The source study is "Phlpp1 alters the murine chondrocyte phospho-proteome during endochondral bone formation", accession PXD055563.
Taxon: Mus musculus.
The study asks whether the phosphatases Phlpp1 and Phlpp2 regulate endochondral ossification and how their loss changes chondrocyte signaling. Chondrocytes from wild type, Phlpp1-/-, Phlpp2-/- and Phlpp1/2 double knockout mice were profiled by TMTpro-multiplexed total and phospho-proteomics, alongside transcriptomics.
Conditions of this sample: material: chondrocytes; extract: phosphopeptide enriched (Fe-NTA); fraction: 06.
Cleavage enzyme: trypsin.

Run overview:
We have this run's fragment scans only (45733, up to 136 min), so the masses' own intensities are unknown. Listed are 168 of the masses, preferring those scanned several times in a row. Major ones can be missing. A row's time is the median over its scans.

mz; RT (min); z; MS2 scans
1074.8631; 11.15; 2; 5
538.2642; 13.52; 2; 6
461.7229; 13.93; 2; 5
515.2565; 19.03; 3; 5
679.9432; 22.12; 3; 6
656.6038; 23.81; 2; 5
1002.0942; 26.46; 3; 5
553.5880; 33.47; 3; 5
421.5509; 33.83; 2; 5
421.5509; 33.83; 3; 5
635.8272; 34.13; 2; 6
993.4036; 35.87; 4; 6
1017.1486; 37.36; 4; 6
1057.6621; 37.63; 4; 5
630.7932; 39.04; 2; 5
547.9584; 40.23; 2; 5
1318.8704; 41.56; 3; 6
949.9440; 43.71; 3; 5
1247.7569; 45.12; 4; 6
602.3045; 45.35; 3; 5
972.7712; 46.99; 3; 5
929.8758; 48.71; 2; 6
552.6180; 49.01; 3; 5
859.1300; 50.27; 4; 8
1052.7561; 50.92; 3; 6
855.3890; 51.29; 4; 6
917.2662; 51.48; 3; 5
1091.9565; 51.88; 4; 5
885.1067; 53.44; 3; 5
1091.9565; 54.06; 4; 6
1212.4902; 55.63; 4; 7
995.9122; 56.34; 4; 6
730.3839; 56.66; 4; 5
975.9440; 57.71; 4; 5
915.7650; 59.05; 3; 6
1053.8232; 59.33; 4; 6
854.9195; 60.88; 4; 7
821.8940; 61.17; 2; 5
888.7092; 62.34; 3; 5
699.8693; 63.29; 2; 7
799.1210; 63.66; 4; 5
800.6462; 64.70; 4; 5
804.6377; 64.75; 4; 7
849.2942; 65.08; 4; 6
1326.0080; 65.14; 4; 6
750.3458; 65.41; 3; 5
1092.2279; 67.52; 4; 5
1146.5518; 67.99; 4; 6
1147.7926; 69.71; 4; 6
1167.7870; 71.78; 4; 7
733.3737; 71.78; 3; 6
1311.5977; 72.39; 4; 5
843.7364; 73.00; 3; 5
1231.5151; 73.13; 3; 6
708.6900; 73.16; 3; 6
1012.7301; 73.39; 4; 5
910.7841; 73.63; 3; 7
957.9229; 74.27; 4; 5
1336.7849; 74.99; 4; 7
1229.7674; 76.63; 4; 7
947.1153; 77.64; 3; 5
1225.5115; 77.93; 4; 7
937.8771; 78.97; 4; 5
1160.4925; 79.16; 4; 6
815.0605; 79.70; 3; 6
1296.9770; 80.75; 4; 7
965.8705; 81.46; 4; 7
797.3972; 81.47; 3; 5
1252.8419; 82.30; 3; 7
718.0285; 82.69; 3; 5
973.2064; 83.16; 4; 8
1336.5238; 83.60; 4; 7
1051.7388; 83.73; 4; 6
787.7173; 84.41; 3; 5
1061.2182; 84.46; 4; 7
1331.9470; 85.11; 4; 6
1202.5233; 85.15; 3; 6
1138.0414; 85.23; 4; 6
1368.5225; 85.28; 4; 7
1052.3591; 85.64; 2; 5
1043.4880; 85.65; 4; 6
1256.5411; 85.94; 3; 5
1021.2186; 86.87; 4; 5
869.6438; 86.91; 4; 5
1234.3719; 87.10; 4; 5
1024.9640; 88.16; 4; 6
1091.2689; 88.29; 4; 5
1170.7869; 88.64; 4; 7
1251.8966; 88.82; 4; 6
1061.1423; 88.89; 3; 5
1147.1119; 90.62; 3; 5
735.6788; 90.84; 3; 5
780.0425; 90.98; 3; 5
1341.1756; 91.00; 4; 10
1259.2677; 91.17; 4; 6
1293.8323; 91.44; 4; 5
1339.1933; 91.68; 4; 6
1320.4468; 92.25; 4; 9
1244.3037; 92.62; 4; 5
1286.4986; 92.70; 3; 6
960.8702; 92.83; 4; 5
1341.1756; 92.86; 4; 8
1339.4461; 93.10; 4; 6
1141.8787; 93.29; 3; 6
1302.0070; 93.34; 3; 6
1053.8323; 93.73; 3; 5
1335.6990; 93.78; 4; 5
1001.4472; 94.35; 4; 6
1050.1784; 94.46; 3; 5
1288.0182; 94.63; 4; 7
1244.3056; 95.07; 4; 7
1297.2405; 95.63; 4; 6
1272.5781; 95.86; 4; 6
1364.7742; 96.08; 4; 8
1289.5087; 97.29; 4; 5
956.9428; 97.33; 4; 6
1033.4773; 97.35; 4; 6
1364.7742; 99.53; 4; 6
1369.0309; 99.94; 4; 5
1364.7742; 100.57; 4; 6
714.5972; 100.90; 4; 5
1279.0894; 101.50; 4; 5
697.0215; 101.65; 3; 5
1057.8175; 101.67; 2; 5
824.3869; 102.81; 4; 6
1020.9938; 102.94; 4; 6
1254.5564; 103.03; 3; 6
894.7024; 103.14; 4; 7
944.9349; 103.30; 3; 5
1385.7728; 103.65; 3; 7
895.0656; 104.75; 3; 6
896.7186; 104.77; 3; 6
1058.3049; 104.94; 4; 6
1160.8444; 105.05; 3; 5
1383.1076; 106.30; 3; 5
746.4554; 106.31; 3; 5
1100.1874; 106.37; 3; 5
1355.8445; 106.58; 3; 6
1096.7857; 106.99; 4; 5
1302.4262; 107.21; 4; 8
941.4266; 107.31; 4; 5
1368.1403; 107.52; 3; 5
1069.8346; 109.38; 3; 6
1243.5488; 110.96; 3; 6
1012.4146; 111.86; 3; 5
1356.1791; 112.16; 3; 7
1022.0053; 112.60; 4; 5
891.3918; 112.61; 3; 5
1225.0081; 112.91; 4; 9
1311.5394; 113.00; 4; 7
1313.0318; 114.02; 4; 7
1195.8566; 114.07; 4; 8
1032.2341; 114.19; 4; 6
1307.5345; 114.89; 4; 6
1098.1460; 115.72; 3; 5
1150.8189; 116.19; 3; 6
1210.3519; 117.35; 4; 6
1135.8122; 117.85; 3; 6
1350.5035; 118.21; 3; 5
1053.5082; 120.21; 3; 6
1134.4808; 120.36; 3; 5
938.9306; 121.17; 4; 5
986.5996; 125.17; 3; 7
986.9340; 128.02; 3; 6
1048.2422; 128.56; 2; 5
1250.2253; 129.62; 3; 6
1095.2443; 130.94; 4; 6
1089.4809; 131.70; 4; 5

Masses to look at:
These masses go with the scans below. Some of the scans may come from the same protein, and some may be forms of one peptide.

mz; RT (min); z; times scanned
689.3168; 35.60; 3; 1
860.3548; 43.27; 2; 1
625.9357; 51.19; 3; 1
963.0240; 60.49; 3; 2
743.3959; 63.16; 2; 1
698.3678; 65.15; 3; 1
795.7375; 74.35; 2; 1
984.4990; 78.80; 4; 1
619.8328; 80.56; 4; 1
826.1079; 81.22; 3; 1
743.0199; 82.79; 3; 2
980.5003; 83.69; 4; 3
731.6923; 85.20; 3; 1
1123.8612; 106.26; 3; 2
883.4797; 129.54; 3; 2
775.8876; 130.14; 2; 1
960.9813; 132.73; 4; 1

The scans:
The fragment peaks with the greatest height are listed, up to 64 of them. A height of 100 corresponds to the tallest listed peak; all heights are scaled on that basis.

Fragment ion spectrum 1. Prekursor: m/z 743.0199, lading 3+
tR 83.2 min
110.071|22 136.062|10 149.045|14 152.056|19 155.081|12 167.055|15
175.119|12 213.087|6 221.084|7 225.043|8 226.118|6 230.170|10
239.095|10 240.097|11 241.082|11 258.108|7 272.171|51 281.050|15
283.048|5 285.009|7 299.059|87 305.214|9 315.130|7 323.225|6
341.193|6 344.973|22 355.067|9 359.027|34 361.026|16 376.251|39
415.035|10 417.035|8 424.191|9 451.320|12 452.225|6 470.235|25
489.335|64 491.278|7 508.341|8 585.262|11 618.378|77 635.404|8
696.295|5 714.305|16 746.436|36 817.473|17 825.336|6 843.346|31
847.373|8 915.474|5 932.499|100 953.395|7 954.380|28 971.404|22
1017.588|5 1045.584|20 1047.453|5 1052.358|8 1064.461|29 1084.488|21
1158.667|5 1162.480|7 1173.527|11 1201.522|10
Proposed sequence: (+304.21)-AIEQADLLQEEDES(+79.97)PR, 0.99
Protein: AP-1 complex subunit sigma-1A (Ap1s1, P61967)
Fragment annotation: 175.119 y1, 240.097 EQ-H2O internal, 258.108 EQ internal, 272.171 y2, 305.214 cleaved tag, 315.130 QAD internal, 341.193 y3-H3PO4, 376.251 b1, 470.235 y4-H3PO4, 489.335 b2, 585.262 y5-H3PO4, 618.378 b3, 714.305 y6-H3PO4, 746.436 b4, 817.473 b5, 843.346 y7-H3PO4, 915.474 b6-NH3, 932.499 b6, 971.404 y8-H3PO4, 1017.588 a7, 1045.584 b7, 1052.358 y8-NH3, 1084.488 y9-H3PO4, 1158.667 b8

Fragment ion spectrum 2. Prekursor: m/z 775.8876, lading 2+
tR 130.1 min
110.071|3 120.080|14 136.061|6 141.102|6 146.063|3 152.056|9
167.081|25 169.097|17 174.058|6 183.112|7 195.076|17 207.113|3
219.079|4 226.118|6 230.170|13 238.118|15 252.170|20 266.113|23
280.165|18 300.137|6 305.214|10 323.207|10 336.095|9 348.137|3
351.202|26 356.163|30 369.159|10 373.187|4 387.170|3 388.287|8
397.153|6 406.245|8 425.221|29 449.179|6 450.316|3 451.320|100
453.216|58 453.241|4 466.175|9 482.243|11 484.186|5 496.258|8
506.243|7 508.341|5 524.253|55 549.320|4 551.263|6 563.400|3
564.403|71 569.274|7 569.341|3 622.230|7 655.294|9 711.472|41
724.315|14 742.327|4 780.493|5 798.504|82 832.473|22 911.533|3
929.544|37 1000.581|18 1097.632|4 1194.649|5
Proposed sequence: (+42.01)-MLS(+79.97)PAMSFLK(+304.21), 0.99
Protein: Methylosome subunit pICln (Clns1a, Q923F1)
Fragment annotation: 120.080 immonium F, 141.102 PA-CO internal, 146.063 a1, 169.097 PA internal, 174.058 b1, 219.079 MS internal, 300.137 PAM internal, 305.214 cleaved tag, 336.095 S(+79.97)PA internal, 356.163 b3-H3PO4, 387.170 PAMS internal, 449.179 LS(+79.97)PA internal, 451.320 y1, 453.216 b4-H3PO4, 524.253 b5-H3PO4, 549.320 y7++, 564.403 y2, 622.230 b5, 655.294 b6-H3PO4, 711.472 y3, 742.327 b7-H3PO4, 780.493 y4-H2O, 798.504 y4, 911.533 y5-H2O, 929.544 y5, 1000.581 y6, 1097.632 y7

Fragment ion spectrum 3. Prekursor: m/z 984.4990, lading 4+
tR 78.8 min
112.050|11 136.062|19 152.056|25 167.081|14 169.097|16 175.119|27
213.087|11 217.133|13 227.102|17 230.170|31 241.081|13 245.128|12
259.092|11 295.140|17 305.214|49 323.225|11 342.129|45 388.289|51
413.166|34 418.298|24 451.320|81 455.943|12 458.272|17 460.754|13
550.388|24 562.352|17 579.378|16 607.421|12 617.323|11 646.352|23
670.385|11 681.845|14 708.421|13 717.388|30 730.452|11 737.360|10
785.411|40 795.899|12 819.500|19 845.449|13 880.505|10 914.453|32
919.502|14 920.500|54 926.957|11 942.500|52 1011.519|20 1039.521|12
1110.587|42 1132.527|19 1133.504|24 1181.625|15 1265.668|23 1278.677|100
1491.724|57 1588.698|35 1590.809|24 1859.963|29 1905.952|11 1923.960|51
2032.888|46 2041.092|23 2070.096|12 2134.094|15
Proposed sequence: (+304.21)-LHDDEAM(+15.99)ETEK(+304.21)PLLPSQPAVS(+79.97)PQASTPVSR, 0.99
Protein: TP53-binding protein 1 (Tp53bp1, P70399)
Fragment annotation: 175.119 y1, 305.214 cleaved tag, 418.298 b1, 458.272 y4, 646.352 y6, 670.385 b3, 717.388 y7, 785.411 b4, 845.449 y8, 914.453 b5, 942.500 y9, 1011.519 y10-H3PO4, 1110.587 y11-H3PO4, 1132.527 b7, 1181.625 y12-H3PO4, 1278.677 y13-H3PO4, 1590.809 y16-H3PO4, 1859.963 b11-CH4SO, 1905.952 b11-H2O, 1923.960 b11, 2070.096 b13-CH4SO, 2134.094 b13

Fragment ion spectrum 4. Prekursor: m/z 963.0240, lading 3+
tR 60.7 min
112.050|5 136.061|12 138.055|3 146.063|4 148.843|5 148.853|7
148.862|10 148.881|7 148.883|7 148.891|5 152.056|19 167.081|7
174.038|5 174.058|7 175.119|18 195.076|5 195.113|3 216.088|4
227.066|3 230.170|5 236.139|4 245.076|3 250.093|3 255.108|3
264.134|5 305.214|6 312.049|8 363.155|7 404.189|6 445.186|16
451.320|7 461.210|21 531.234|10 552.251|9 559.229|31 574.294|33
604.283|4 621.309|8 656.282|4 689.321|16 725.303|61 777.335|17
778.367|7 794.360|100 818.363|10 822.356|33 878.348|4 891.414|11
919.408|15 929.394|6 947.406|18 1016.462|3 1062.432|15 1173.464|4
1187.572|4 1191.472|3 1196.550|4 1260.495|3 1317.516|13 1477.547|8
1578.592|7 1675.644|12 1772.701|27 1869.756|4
Proposed sequence: (+42.01)-MDRNPS(+79.97)PPPPTC(+57.02)GS(+79.97)EDEEDLGGGDR, 0.98
Protein: Protein SAAL1 (Saal1, Q9D2C2)
Fragment annotation: 146.063 a1, 174.058 b1, 175.119 y1, 195.113 PP internal, 227.066 ED-H2O internal, 245.076 ED internal, 363.155 b6-H3PO4++, 404.189 y4, 445.186 b3, 461.210 y5, 531.234 a4, 559.229 b4, 574.294 y6, 656.282 b5, 689.321 y7, 725.303 b6-H3PO4, 818.363 y8, 822.356 b7-H3PO4, 919.408 b8-H3PO4, 929.394 y9-H2O, 947.406 y9, 1016.462 b9-H3PO4, 1062.432 y10, 1173.464 y11-H2O, 1191.472 y11, 1260.495 y12-H3PO4, 1317.516 y13-H3PO4, 1477.547 y14-H3PO4, 1578.592 y15-H3PO4, 1675.644 y16-H3PO4, 1772.701 y17-H3PO4, 1869.756 y18-H3PO4

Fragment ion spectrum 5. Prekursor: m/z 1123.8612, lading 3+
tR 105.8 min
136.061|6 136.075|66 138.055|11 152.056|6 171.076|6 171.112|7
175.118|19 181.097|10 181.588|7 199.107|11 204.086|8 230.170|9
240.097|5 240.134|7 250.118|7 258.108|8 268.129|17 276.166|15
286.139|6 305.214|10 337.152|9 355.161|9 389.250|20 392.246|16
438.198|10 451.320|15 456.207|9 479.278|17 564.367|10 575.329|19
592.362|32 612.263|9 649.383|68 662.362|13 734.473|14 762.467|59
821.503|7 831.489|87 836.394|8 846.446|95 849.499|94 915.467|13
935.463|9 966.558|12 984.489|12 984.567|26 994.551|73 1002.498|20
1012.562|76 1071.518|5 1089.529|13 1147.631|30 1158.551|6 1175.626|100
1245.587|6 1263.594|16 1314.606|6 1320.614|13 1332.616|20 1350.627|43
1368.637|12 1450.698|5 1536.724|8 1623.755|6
Proposed sequence: (+304.21)-SSLGLSYYPTSSTSSVSSSSSS(+79.97)PSSWLTR, 0.98
Protein: Emerin (Emd, O08579)
Fragment annotation: 136.075 immonium Y, 171.112 LG internal, 175.118 y1, 181.097 PT-H2O internal, 199.107 PT internal, 268.129 PTS-H2O internal, 276.166 y2, 286.139 PTS internal, 305.214 cleaved tag, 389.250 y3, 392.246 b1, 479.278 b2, 564.367 a3, 575.329 y4, 592.362 b3, 649.383 b4, 662.362 y5, 734.473 a5, 762.467 b5, 821.503 a6, 831.489 b6-H2O, 846.446 y7, 849.499 b6, 915.467 y8-H3PO4, 984.567 a7, 994.551 b7-H2O, 1002.498 y9-H3PO4, 1012.562 b7, 1089.529 y10-H3PO4, 1147.631 a8, 1175.626 b8, 1263.594 y12-H3PO4, 1350.627 y13-H3PO4, 1536.724 y15-H3PO4, 1623.755 y16-H3PO4

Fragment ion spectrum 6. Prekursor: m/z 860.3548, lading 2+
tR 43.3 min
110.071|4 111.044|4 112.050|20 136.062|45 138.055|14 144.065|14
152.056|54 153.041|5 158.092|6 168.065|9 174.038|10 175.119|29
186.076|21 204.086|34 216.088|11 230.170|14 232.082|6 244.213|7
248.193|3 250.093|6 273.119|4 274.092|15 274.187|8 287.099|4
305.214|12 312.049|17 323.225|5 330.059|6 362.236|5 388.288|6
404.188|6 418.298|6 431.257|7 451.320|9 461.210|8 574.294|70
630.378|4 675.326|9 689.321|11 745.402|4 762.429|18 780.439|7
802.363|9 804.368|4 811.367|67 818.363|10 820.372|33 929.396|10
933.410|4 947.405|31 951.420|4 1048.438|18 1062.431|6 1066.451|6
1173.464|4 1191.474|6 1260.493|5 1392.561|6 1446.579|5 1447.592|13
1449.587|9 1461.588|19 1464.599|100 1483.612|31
Compared with scan 4, this peptide measures about 1167.36 Da lighter. Recurring here: scan 4's y4, y5, y6, y7, y8, y9, y10 and y11.
Proposed sequence: (+304.21)-GS(+79.97)EDEEDLGGGDR, 0.99
Protein: Protein SAAL1 (Saal1, Q9D2C2)
Fragment annotation: 158.092 y1-NH3, 175.119 y1, 273.119 y2-NH3, 287.099 GGGD internal, 305.214 cleaved tag, 362.236 b1, 404.188 y4, 431.257 b2-H3PO4, 461.210 y5, 574.294 y6, 675.326 b4-H3PO4, 689.321 y7, 804.368 b5-H3PO4, 811.367 p-H3PO4++, 818.363 y8, 929.396 y9-H2O, 933.410 b6-H3PO4, 947.405 y9, 1048.438 b7-H3PO4, 1062.431 y10, 1173.464 y11-H2O, 1191.474 y11, 1260.493 y12-H3PO4

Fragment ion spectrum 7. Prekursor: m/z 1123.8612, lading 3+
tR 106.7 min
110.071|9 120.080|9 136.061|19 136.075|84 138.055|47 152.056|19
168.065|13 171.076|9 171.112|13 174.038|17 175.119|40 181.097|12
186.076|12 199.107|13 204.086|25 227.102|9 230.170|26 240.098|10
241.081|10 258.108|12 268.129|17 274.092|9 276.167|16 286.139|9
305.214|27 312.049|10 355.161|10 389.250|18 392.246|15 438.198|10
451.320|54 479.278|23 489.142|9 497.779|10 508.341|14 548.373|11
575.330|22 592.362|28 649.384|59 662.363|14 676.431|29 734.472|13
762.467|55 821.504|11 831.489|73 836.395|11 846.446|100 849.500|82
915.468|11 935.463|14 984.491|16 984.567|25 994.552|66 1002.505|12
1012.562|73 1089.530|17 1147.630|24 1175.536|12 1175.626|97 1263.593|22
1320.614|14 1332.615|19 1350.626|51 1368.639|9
Same precursor as scan 5. Recurring here: that scan's b7, b8, y1, y2, y3, y4, y5 and y7.
Proposed sequence: (+304.21)-SSLGLSYYPTSSTSSVSSSSSS(+79.97)PSSWLTR, 0.95
Protein: Emerin (Emd, O08579)
Fragment annotation: 136.075 immonium Y, 171.112 LG internal, 175.119 y1, 181.097 PT-H2O internal, 199.107 PT internal, 268.129 PTS-H2O internal, 276.167 y2, 286.139 PTS internal, 305.214 cleaved tag, 389.250 y3, 392.246 b1, 479.278 b2, 575.330 y4, 592.362 b3, 649.384 b4, 662.363 y5, 734.472 a5, 762.467 b5, 821.504 a6, 831.489 b6-H2O, 846.446 y7, 849.500 b6, 915.468 y8-H3PO4, 984.567 a7, 994.552 b7-H2O, 1002.505 y9-H3PO4, 1012.562 b7, 1089.530 y10-H3PO4, 1147.630 a8, 1175.626 b8, 1263.593 y12-H3PO4, 1350.626 y13-H3PO4

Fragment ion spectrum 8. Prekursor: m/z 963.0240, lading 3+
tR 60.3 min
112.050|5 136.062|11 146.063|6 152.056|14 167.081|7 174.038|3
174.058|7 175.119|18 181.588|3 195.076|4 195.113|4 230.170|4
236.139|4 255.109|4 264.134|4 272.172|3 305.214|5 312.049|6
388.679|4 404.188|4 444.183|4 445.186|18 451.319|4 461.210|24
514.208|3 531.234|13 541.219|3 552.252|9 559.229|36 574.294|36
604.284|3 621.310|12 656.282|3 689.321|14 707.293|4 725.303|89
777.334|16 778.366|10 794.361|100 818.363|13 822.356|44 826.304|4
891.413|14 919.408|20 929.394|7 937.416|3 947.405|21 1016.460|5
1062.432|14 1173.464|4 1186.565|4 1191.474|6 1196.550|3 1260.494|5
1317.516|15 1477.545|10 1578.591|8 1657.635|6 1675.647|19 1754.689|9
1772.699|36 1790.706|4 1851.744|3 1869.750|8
Same precursor as scan 4 and at about the same time. Recurring here: that scan's y4, y5, y6, y7, y8, y9, y10 and y11.
Proposed sequence: (+42.01)-MDRNPS(+79.97)PPPPTC(+57.02)GS(+79.97)EDEEDLGGGDR, 0.98
Protein: Protein SAAL1 (Saal1, Q9D2C2)
Fragment annotation: 146.063 a1, 174.058 b1, 175.119 y1, 195.113 PP internal, 404.188 y4, 444.183 y5-NH3, 445.186 b3, 461.210 y5, 531.234 a4, 541.219 b4-H2O, 559.229 b4, 574.294 y6, 656.282 b5, 689.321 y7, 725.303 b6-H3PO4, 818.363 y8, 822.356 b7-H3PO4, 919.408 b8-H3PO4, 929.394 y9-H2O, 947.405 y9, 1016.460 b9-H3PO4, 1062.432 y10, 1173.464 y11-H2O, 1191.474 y11, 1260.494 y12-H3PO4, 1317.516 y13-H3PO4, 1477.545 y14-H3PO4, 1578.591 y15-H3PO4, 1675.647 y16-H3PO4, 1772.699 y17-H3PO4, 1869.750 y18-H3PO4

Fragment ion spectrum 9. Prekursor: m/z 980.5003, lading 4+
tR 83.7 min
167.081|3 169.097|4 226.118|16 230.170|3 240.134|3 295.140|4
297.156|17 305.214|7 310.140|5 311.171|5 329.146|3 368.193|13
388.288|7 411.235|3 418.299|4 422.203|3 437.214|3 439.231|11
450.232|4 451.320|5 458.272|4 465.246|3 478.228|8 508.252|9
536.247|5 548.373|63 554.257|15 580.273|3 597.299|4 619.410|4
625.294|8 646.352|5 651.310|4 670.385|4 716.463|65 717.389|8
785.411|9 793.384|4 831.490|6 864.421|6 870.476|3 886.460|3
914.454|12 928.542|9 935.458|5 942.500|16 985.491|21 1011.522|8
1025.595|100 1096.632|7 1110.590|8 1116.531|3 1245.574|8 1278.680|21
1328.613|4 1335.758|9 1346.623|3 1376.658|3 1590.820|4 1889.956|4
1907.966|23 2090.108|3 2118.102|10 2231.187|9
Relative to scan 3, this peptide measures about 15.99 Da lighter. Shared peaks include scan 3's b1, b3, b4, b5, y4, y6, y7 and y9. Moved by the same mass: that scan's b7 to 1116.531, b11 to 1907.966, b13 to 2118.102.
Proposed sequence: (+304.21)-LHDDEAMETEK(+304.21)PLLPSQPAVS(+79.97)PQASTPVSR, 0.99
Protein: TP53-binding protein 1 (Tp53bp1, P70399)
Fragment annotation: 297.156 QPA internal, 305.214 cleaved tag, 418.299 b1, 458.272 y4, 646.352 y6, 670.385 b3, 717.389 y7, 785.411 b4, 886.460 a5, 914.454 b5, 942.500 y9, 985.491 b6, 1011.522 y10-H3PO4, 1110.590 y11-H3PO4, 1116.531 b7, 1245.574 b8, 1278.680 y13-H3PO4, 1328.613 b9-H2O, 1346.623 b9, 1376.658 y13, 1590.820 y16-H3PO4, 1889.956 b11-H2O, 1907.966 b11, 2090.108 a13, 2118.102 b13, 2231.187 b14

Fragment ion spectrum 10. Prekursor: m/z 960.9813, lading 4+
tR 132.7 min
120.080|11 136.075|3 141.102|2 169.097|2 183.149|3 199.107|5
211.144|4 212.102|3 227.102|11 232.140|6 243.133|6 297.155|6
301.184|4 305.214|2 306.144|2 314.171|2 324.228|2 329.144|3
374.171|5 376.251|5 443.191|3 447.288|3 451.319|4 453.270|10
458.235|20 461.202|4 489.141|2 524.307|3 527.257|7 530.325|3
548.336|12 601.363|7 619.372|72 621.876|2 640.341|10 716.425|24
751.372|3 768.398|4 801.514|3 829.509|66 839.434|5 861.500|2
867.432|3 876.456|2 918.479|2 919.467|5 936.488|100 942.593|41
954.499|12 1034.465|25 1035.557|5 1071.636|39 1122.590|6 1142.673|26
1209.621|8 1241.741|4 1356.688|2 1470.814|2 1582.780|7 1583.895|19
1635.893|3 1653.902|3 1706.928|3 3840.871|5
Proposed sequence: (+304.21)-AATAPLLEAVDNLSAFASNPEFSSVPAQIS(+79.97)PEGR, 0.99
Protein: Talin-1 (Tln1, P26039)
Fragment annotation: 120.080 immonium F, 141.102 AP-CO internal, 169.097 AP internal, 183.149 PL-CO internal, 199.107 PE-CO internal, 211.144 PL internal, 212.102 NP internal, 227.102 PE internal, 232.140 y2, 243.133 LE internal, 297.155 PAQ internal, 305.214 cleaved tag, 306.144 SAF internal, 314.171 LEA internal, 324.228 PLL internal, 329.144 VDN internal, 374.171 PEF internal, 376.251 b1, 447.288 b2, 453.270 PLLE internal, 458.235 y4, 461.202 PEFS internal, 524.307 PLLEA internal, 527.257 y5-H3PO4, 530.325 b3-H2O, 548.336 b3, 601.363 b4-H2O, 619.372 b4, 640.341 y6-H3PO4, 716.425 b5, 768.398 y7-H3PO4, 801.514 a6, 829.509 b6, 839.434 y8-H3PO4, 936.488 p-H3PO4++++, 942.593 b7, 1034.465 y9, 1035.557 y10-H3PO4, 1071.636 b8, 1122.590 y11-H3PO4, 1142.673 b9, 1209.621 y12-H3PO4, 1241.741 b10, 1356.688 y13-H3PO4, 1470.814 b12, 1582.780 y15-H3PO4, 1583.895 b13, 1653.902 b14-NH3

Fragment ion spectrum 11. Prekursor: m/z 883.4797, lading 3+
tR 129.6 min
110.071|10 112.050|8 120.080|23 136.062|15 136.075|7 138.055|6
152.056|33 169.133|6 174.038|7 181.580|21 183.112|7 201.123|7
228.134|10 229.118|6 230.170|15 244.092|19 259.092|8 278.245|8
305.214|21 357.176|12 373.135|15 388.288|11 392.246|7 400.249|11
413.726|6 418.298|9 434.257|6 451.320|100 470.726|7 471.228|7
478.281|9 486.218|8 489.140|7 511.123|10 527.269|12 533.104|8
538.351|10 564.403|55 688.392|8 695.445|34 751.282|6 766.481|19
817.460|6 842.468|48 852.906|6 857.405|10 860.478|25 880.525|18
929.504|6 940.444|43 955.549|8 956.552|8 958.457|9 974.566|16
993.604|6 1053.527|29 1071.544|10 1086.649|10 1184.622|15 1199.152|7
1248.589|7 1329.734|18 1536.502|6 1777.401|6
Proposed sequence: (+304.21)-SLS(+79.97)NATIINEEVLNAMLK(+304.21), 0.98
Protein: Signal recognition particle subunit SRP54 (Srp54, P14576)
Fragment annotation: 201.123 EV-CO internal, 228.134 IN internal, 229.118 EV internal, 244.092 NE internal, 259.092 EE internal, 305.214 cleaved tag, 357.176 INE internal, 373.135 NEE internal, 392.246 b1, 451.320 y1, 486.218 INEE internal, 564.403 y2, 688.392 b4-H3PO4, 695.445 y3, 766.481 y4, 857.405 b5, 860.478 b6-H3PO4, 880.525 y5, 940.444 b6-H2O, 958.457 b6, 993.604 y6, 1053.527 b7-H2O, 1071.544 b7, 1086.649 b8-H3PO4, 1184.622 b8, 1329.734 b10-H3PO4

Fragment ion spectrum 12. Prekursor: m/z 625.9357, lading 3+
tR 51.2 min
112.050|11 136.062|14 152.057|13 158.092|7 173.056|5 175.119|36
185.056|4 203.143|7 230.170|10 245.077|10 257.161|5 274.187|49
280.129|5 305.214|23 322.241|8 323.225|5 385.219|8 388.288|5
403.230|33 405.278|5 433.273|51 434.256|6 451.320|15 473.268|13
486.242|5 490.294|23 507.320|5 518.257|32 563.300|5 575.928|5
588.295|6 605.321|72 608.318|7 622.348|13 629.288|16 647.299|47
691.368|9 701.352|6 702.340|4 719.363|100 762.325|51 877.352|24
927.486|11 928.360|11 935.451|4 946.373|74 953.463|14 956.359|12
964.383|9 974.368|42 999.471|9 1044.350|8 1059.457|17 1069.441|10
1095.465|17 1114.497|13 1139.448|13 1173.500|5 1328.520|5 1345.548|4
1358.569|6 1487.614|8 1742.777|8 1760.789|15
Proposed sequence: (+304.21)-QGDNIS(+79.97)DDEDEVR, 0.99
Protein: Syntaxin-4 (Stx4, P70452)
Fragment annotation: 158.092 y1-NH3, 173.056 GD internal, 175.119 y1, 245.077 DE internal, 257.161 y2-NH3, 274.187 y2, 305.214 cleaved tag, 385.219 y3-H2O, 403.230 y3, 405.278 a1, 433.273 b1, 473.268 b2-NH3, 490.294 b2, 518.257 y4, 588.295 b3-NH3, 605.321 b3, 629.288 y5-H2O, 647.299 y5, 691.368 a4, 701.352 b4-H2O, 702.340 b4-NH3, 719.363 b4, 762.325 y6, 877.352 y7, 946.373 y8-H3PO4, 1044.350 y8, 1059.457 y9-H3PO4, 1173.500 y10-H3PO4, 1345.548 y12-H3PO4

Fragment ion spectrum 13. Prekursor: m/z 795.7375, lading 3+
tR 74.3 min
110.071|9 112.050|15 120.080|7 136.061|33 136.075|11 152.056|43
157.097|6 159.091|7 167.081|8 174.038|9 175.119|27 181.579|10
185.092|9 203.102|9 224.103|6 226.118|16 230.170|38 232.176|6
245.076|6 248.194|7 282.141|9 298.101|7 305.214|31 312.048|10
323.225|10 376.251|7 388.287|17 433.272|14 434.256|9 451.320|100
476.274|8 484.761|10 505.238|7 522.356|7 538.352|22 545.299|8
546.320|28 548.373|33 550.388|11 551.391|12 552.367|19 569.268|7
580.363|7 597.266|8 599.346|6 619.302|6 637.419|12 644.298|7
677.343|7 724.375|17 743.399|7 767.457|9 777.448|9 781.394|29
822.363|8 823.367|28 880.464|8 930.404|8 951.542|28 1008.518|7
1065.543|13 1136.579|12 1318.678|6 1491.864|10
Proposed sequence: (+304.21)-GTT(+79.97)PPPPSWEPSSQTK(+304.21), 0.75; or (+304.21)-GT(+79.97)TPPPPSWEPSSQTK(+304.21), 0.15
Positional isomers that this scan does not fully resolve.
Protein: Serine/threonine-protein kinase LATS1 (Lats1, Q8BYR2)
Fragment annotation (top candidate): 159.091 immonium W, 305.214 cleaved tag, 451.320 y1, 476.274 y6++, 546.320 b3-H3PO4, 552.367 y2, 597.266 PPSWE internal, 644.298 b3, 767.457 y4, 951.542 y6

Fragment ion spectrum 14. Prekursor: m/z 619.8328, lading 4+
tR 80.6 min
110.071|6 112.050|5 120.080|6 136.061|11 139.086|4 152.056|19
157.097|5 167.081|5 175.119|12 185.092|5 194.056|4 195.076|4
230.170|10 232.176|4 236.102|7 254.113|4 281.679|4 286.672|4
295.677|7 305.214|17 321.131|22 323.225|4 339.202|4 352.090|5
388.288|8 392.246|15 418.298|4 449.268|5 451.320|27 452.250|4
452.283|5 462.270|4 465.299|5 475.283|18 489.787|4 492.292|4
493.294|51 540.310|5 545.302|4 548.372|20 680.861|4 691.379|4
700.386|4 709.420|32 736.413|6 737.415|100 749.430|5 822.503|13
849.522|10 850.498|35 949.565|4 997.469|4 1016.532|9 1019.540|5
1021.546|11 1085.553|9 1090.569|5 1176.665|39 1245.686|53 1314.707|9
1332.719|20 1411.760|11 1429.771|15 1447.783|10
Proposed sequence: (+304.21)-STPFIVPSS(+79.97)PTEQGGRK(+304.21), 0.85; or (+304.21)-STPFIVPS(+79.97)SPTEQGGRK(+304.21), 0.10
Positional isomers that this scan does not fully resolve.
Protein: TP53-binding protein 1 (Tp53bp1, P70399)
Fragment annotation (top candidate): 120.080 immonium F, 157.097 PS-CO internal, 167.081 PS-H2O internal, 185.092 PS internal, 305.214 cleaved tag, 352.090 PSS(+79.97) internal, 392.246 b1, 451.320 y1, 465.299 a2, 475.283 b2-H2O, 489.787 y6++, 493.294 b2, 540.310 y7++, 709.420 a4, 737.415 b4, 822.503 a5, 849.522 y5, 850.498 b5, 949.565 b6, 1176.665 y8, 1245.686 y9-H3PO4, 1332.719 y10-H3PO4, 1429.771 y11-H3PO4

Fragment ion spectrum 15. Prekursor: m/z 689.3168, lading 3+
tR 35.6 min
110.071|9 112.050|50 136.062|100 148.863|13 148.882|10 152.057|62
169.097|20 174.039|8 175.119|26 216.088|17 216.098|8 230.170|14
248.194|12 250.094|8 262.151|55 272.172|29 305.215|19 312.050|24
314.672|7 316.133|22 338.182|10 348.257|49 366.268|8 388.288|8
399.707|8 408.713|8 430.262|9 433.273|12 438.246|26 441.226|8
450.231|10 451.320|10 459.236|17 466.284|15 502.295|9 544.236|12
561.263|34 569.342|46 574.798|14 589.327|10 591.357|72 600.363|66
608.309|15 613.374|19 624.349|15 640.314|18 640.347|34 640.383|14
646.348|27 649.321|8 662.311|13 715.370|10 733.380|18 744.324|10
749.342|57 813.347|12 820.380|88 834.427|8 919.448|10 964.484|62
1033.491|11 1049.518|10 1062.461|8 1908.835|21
Proposed sequence: (+304.21)-QS(+79.97)SGSTTNVASTPSDSR, 0.80; or (+304.21)-QSS(+79.97)GSTTNVASTPSDSR, 0.15
Positional isomers that this scan does not fully resolve.
Protein: CLIP-associating protein 1 (Clasp1, A0A087WNW8)
Fragment annotation (top candidate): 175.119 y1, 262.151 y2, 305.215 cleaved tag, 433.273 b1, 502.295 b2-H3PO4, 544.236 y5-NH3, 561.263 y5, 589.327 b3-H3PO4, 646.348 b4-H3PO4, 662.311 y6, 733.380 b5-H3PO4, 744.324 b4, 749.342 y7, 813.347 b5-H2O, 820.380 y8, 834.427 b6-H3PO4, 919.448 y9, 1033.491 y10, 1049.518 b8-H3PO4

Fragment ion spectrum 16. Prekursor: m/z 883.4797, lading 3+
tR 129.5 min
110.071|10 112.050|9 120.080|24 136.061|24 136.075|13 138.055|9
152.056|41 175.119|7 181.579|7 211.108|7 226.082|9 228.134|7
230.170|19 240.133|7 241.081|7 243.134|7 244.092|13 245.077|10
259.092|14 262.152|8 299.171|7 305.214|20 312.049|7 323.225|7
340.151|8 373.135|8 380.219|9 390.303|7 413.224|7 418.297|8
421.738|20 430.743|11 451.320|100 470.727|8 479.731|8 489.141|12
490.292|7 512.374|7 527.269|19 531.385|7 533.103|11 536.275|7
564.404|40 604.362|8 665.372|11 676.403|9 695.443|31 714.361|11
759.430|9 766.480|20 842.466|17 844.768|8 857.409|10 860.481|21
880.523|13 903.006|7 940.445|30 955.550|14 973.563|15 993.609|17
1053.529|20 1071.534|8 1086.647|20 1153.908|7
The same precursor as scan 11 and at about the same time. The peaks in common include scan 11's b5, b7, y1, y2, y3, y4, y5 and y6.
Proposed sequence: (+304.21)-SLS(+79.97)NATIINEEVLNAMLK(+304.21), 0.75; or (+304.21)-S(+79.97)LSNATIINEEVLNAMLK(+304.21), 0.20
Positional isomers that this scan does not fully resolve.
Protein: Signal recognition particle subunit SRP54 (Srp54, P14576)
Fragment annotation (top candidate): 299.171 LNA internal, 305.214 cleaved tag, 373.135 NEE internal, 451.320 y1, 564.404 y2, 695.443 y3, 759.430 b5-H3PO4, 766.480 y4, 857.409 b5, 860.481 b6-H3PO4, 880.523 y5, 940.445 b6-H2O, 973.563 b7-H3PO4, 993.609 y6, 1053.529 b7-H2O, 1071.534 b7, 1086.647 b8-H3PO4

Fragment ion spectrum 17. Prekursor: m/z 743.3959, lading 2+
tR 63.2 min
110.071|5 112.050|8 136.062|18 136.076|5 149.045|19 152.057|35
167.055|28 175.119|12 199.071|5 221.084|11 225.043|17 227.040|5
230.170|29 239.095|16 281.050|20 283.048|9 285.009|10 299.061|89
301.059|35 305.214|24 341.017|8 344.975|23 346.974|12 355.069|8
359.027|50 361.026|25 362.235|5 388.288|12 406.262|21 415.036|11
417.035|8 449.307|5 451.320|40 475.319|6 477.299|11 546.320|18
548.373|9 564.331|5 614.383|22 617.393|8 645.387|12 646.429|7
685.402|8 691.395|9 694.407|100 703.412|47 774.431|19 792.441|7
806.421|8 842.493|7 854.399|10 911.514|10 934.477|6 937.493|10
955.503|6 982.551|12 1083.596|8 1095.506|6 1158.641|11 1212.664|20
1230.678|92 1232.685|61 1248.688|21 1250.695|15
Proposed sequence: (+304.21)-TAS(+79.97)VEYK(+304.21), 0.98
Protein: Sphingomyelin phosphodiesterase 3 (Smpd3, Q9JJY3)
Fragment annotation: 136.076 immonium Y, 305.214 cleaved tag, 406.262 b1, 449.307 a2, 451.320 y1, 477.299 b2, 546.320 b3-H3PO4, 614.383 y2, 645.387 b4-H3PO4, 694.407 p-H3PO4++, 774.431 b5-H3PO4, 842.493 y4, 854.399 b5-H2O, 911.514 y5-H3PO4, 937.493 b6-H3PO4, 982.551 y6-H3PO4

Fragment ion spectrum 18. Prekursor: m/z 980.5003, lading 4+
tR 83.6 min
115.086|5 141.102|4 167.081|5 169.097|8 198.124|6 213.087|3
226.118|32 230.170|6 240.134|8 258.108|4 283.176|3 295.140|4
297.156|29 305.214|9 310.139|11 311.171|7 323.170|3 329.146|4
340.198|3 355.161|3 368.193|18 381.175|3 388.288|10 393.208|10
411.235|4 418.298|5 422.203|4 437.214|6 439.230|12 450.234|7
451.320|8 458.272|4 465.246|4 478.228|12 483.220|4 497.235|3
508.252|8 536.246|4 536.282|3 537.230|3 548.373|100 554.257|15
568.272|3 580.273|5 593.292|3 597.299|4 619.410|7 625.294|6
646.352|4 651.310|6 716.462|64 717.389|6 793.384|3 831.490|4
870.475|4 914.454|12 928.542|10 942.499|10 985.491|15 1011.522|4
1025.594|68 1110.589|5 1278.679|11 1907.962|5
Same precursor as scan 9 and at about the same time. The peaks in common include scan 9's b1, b5, b6, b11, y4, y6, y7 and y9.
Proposed sequence: (+304.21)-LHDDEAMETEK(+304.21)PLLPSQPAVS(+79.97)PQASTPVSR, 0.90
Protein: TP53-binding protein 1 (Tp53bp1, P70399)
Fragment annotation: 305.214 cleaved tag, 393.208 b4++, 418.298 b1, 458.272 y4, 646.352 y6, 717.389 y7, 914.454 b5, 942.499 y9, 985.491 b6, 1011.522 y10-H3PO4, 1110.589 y11-H3PO4, 1278.679 y13-H3PO4, 1907.962 b11

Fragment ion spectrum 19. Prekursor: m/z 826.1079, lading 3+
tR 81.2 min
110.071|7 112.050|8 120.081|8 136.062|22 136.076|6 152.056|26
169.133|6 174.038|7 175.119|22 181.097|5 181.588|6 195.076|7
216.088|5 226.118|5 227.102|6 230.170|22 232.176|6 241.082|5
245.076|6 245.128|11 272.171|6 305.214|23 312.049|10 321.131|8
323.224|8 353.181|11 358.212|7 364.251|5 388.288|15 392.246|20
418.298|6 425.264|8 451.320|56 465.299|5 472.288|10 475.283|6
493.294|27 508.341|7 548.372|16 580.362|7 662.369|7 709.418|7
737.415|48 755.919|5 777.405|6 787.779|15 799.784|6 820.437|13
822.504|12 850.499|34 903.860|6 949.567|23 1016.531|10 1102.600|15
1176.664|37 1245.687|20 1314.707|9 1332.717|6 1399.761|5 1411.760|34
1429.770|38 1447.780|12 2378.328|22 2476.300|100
The same neutral mass as scan 14, at another charge. Recurring here: that scan's b1, b2, b4, b5, b6, y1 and y8.
Proposed sequence: (+304.21)-STPFIVPSS(+79.97)PTEQGGRK(+304.21), 0.95
Protein: TP53-binding protein 1 (Tp53bp1, P70399)
Fragment annotation: 120.081 immonium F, 305.214 cleaved tag, 358.212 PFI internal, 364.251 a1, 392.246 b1, 425.264 y5++, 451.320 y1, 465.299 a2, 475.283 b2-H2O, 493.294 b2, 709.418 a4, 737.415 b4, 820.437 p-NH3+++, 822.504 a5, 850.499 b5, 949.567 b6, 1176.664 y8, 1245.687 y9-H3PO4, 1332.717 y10-H3PO4, 1429.770 y11-H3PO4, 2476.300 p

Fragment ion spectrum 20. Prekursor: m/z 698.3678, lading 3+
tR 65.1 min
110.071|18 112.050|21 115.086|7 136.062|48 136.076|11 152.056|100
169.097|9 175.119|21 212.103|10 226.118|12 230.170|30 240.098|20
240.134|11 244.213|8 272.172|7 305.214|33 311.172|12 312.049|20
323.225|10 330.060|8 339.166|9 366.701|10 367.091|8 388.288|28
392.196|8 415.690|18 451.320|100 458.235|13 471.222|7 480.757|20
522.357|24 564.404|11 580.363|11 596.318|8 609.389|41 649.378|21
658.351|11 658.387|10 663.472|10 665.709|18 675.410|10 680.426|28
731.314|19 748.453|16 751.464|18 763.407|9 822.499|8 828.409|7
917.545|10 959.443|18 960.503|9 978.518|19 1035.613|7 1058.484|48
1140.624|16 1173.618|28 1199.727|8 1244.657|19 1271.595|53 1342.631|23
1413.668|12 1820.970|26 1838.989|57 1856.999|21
Proposed sequence: (+304.21)-SRS(+79.97)DIDVNAAASAK(+304.21), 0.85; or (+304.21)-S(+79.97)RSDIDVNAAASAK(+304.21), 0.15
Positional isomers that this scan does not fully resolve.
Protein: CLIP-associating protein 1 (Clasp1, A0A087WNW8)
Fragment annotation (top candidate): 305.214 cleaved tag, 366.701 b4-H3PO4++, 415.690 b4++, 451.320 y1, 480.757 b6-H3PO4++, 522.357 y2, 609.389 y3, 658.351 b10-H3PO4++, 665.709 p-H3PO4+++, 680.426 y4, 751.464 y5, 822.499 y6, 960.503 b6-H3PO4, 1035.613 y8, 1058.484 b6, 1173.618 b8-H3PO4, 1244.657 b9-H3PO4, 1271.595 b8, 1342.631 b9, 1413.668 b10

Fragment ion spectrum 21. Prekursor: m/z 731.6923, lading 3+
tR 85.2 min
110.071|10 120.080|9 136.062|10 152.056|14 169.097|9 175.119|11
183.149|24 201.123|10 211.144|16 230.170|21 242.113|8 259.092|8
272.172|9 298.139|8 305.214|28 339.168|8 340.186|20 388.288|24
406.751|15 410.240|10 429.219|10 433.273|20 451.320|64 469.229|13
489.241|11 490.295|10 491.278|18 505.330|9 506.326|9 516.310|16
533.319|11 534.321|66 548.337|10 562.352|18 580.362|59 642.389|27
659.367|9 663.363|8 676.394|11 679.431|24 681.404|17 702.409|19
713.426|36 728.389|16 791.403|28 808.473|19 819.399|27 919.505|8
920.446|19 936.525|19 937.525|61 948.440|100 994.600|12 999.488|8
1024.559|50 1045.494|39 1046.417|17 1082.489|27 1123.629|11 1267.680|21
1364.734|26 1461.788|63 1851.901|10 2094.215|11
Proposed sequence: (+304.21)-ADVS(+79.97)C(+57.02)EPLEEVEK(+304.21), 0.99
Protein: TP53-binding protein 1 (Tp53bp1, P70399)
Fragment annotation: 305.214 cleaved tag, 340.186 EPL internal, 451.320 y1, 469.229 EPLE internal, 491.278 b2, 562.352 a3, 580.362 y2, 659.367 b4-H3PO4, 679.431 y3, 808.473 y4, 819.399 b5-H3PO4, 919.505 y5-H2O, 948.440 b6-H3PO4, 1045.494 b7-H3PO4, 1046.417 b6

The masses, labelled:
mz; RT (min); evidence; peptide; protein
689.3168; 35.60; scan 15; (+304.21)-QS(+79.97)SGSTTNVASTPSDSR (site uncertain); Clasp1
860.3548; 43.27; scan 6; (+304.21)-GS(+79.97)EDEEDLGGGDR; Saal1
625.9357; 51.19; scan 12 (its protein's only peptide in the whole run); (+304.21)-QGDNIS(+79.97)DDEDEVR; Stx4 (rests on one peptide)
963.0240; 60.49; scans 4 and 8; (+42.01)-MDRNPS(+79.97)PPPPTC(+57.02)GS(+79.97)EDEEDLGGGDR; Saal1
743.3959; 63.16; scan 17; (+304.21)-TAS(+79.97)VEYK(+304.21); Smpd3
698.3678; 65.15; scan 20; (+304.21)-SRS(+79.97)DIDVNAAASAK(+304.21) (site uncertain); Clasp1
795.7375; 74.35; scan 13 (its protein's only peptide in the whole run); (+304.21)-GTT(+79.97)PPPPSWEPSSQTK(+304.21) (site uncertain); Lats1 (rests on one peptide)
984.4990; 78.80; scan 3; (+304.21)-LHDDEAM(+15.99)ETEK(+304.21)PLLPSQPAVS(+79.97)PQASTPVSR; Tp53bp1
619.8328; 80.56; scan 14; (+304.21)-STPFIVPSS(+79.97)PTEQGGRK(+304.21) (site uncertain); Tp53bp1
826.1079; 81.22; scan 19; (+304.21)-STPFIVPSS(+79.97)PTEQGGRK(+304.21); Tp53bp1
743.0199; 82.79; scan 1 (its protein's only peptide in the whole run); (+304.21)-AIEQADLLQEEDES(+79.97)PR; Ap1s1 (rests on one peptide)
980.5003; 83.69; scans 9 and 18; (+304.21)-LHDDEAMETEK(+304.21)PLLPSQPAVS(+79.97)PQASTPVSR; Tp53bp1
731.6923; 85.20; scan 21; (+304.21)-ADVS(+79.97)C(+57.02)EPLEEVEK(+304.21); Tp53bp1
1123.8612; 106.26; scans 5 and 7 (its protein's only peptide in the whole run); (+304.21)-SSLGLSYYPTSSTSSVSSSSSS(+79.97)PSSWLTR; Emd (rests on one peptide)
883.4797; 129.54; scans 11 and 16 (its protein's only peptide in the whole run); (+304.21)-SLS(+79.97)NATIINEEVLNAMLK(+304.21); Srp54 (rests on one peptide)
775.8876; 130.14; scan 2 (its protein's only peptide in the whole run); (+42.01)-MLS(+79.97)PAMSFLK(+304.21); Clns1a (rests on one peptide)
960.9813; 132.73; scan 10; (+304.21)-AATAPLLEAVDNLSAFASNPEFSSVPAQIS(+79.97)PEGR; Tln1

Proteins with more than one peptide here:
- Scans 3, 9, 14, 18, 19 and 21: 3 peptides of TP53-binding protein 1 (Tp53bp1, P70399). These scans cover residues 374-390, 409-438 and 760-772 of its 1969 residues.
- Scans 4, 6 and 8: 2 peptides of Protein SAAL1 (Saal1, Q9D2C2). These scans cover residues 1-25 of its 474 residues.
- Scans 15 and 20: 2 peptides of CLIP-associating protein 1 (Clasp1, A0A087WNW8). These scans cover residues 598-611 and 661-677 of its 1475 residues.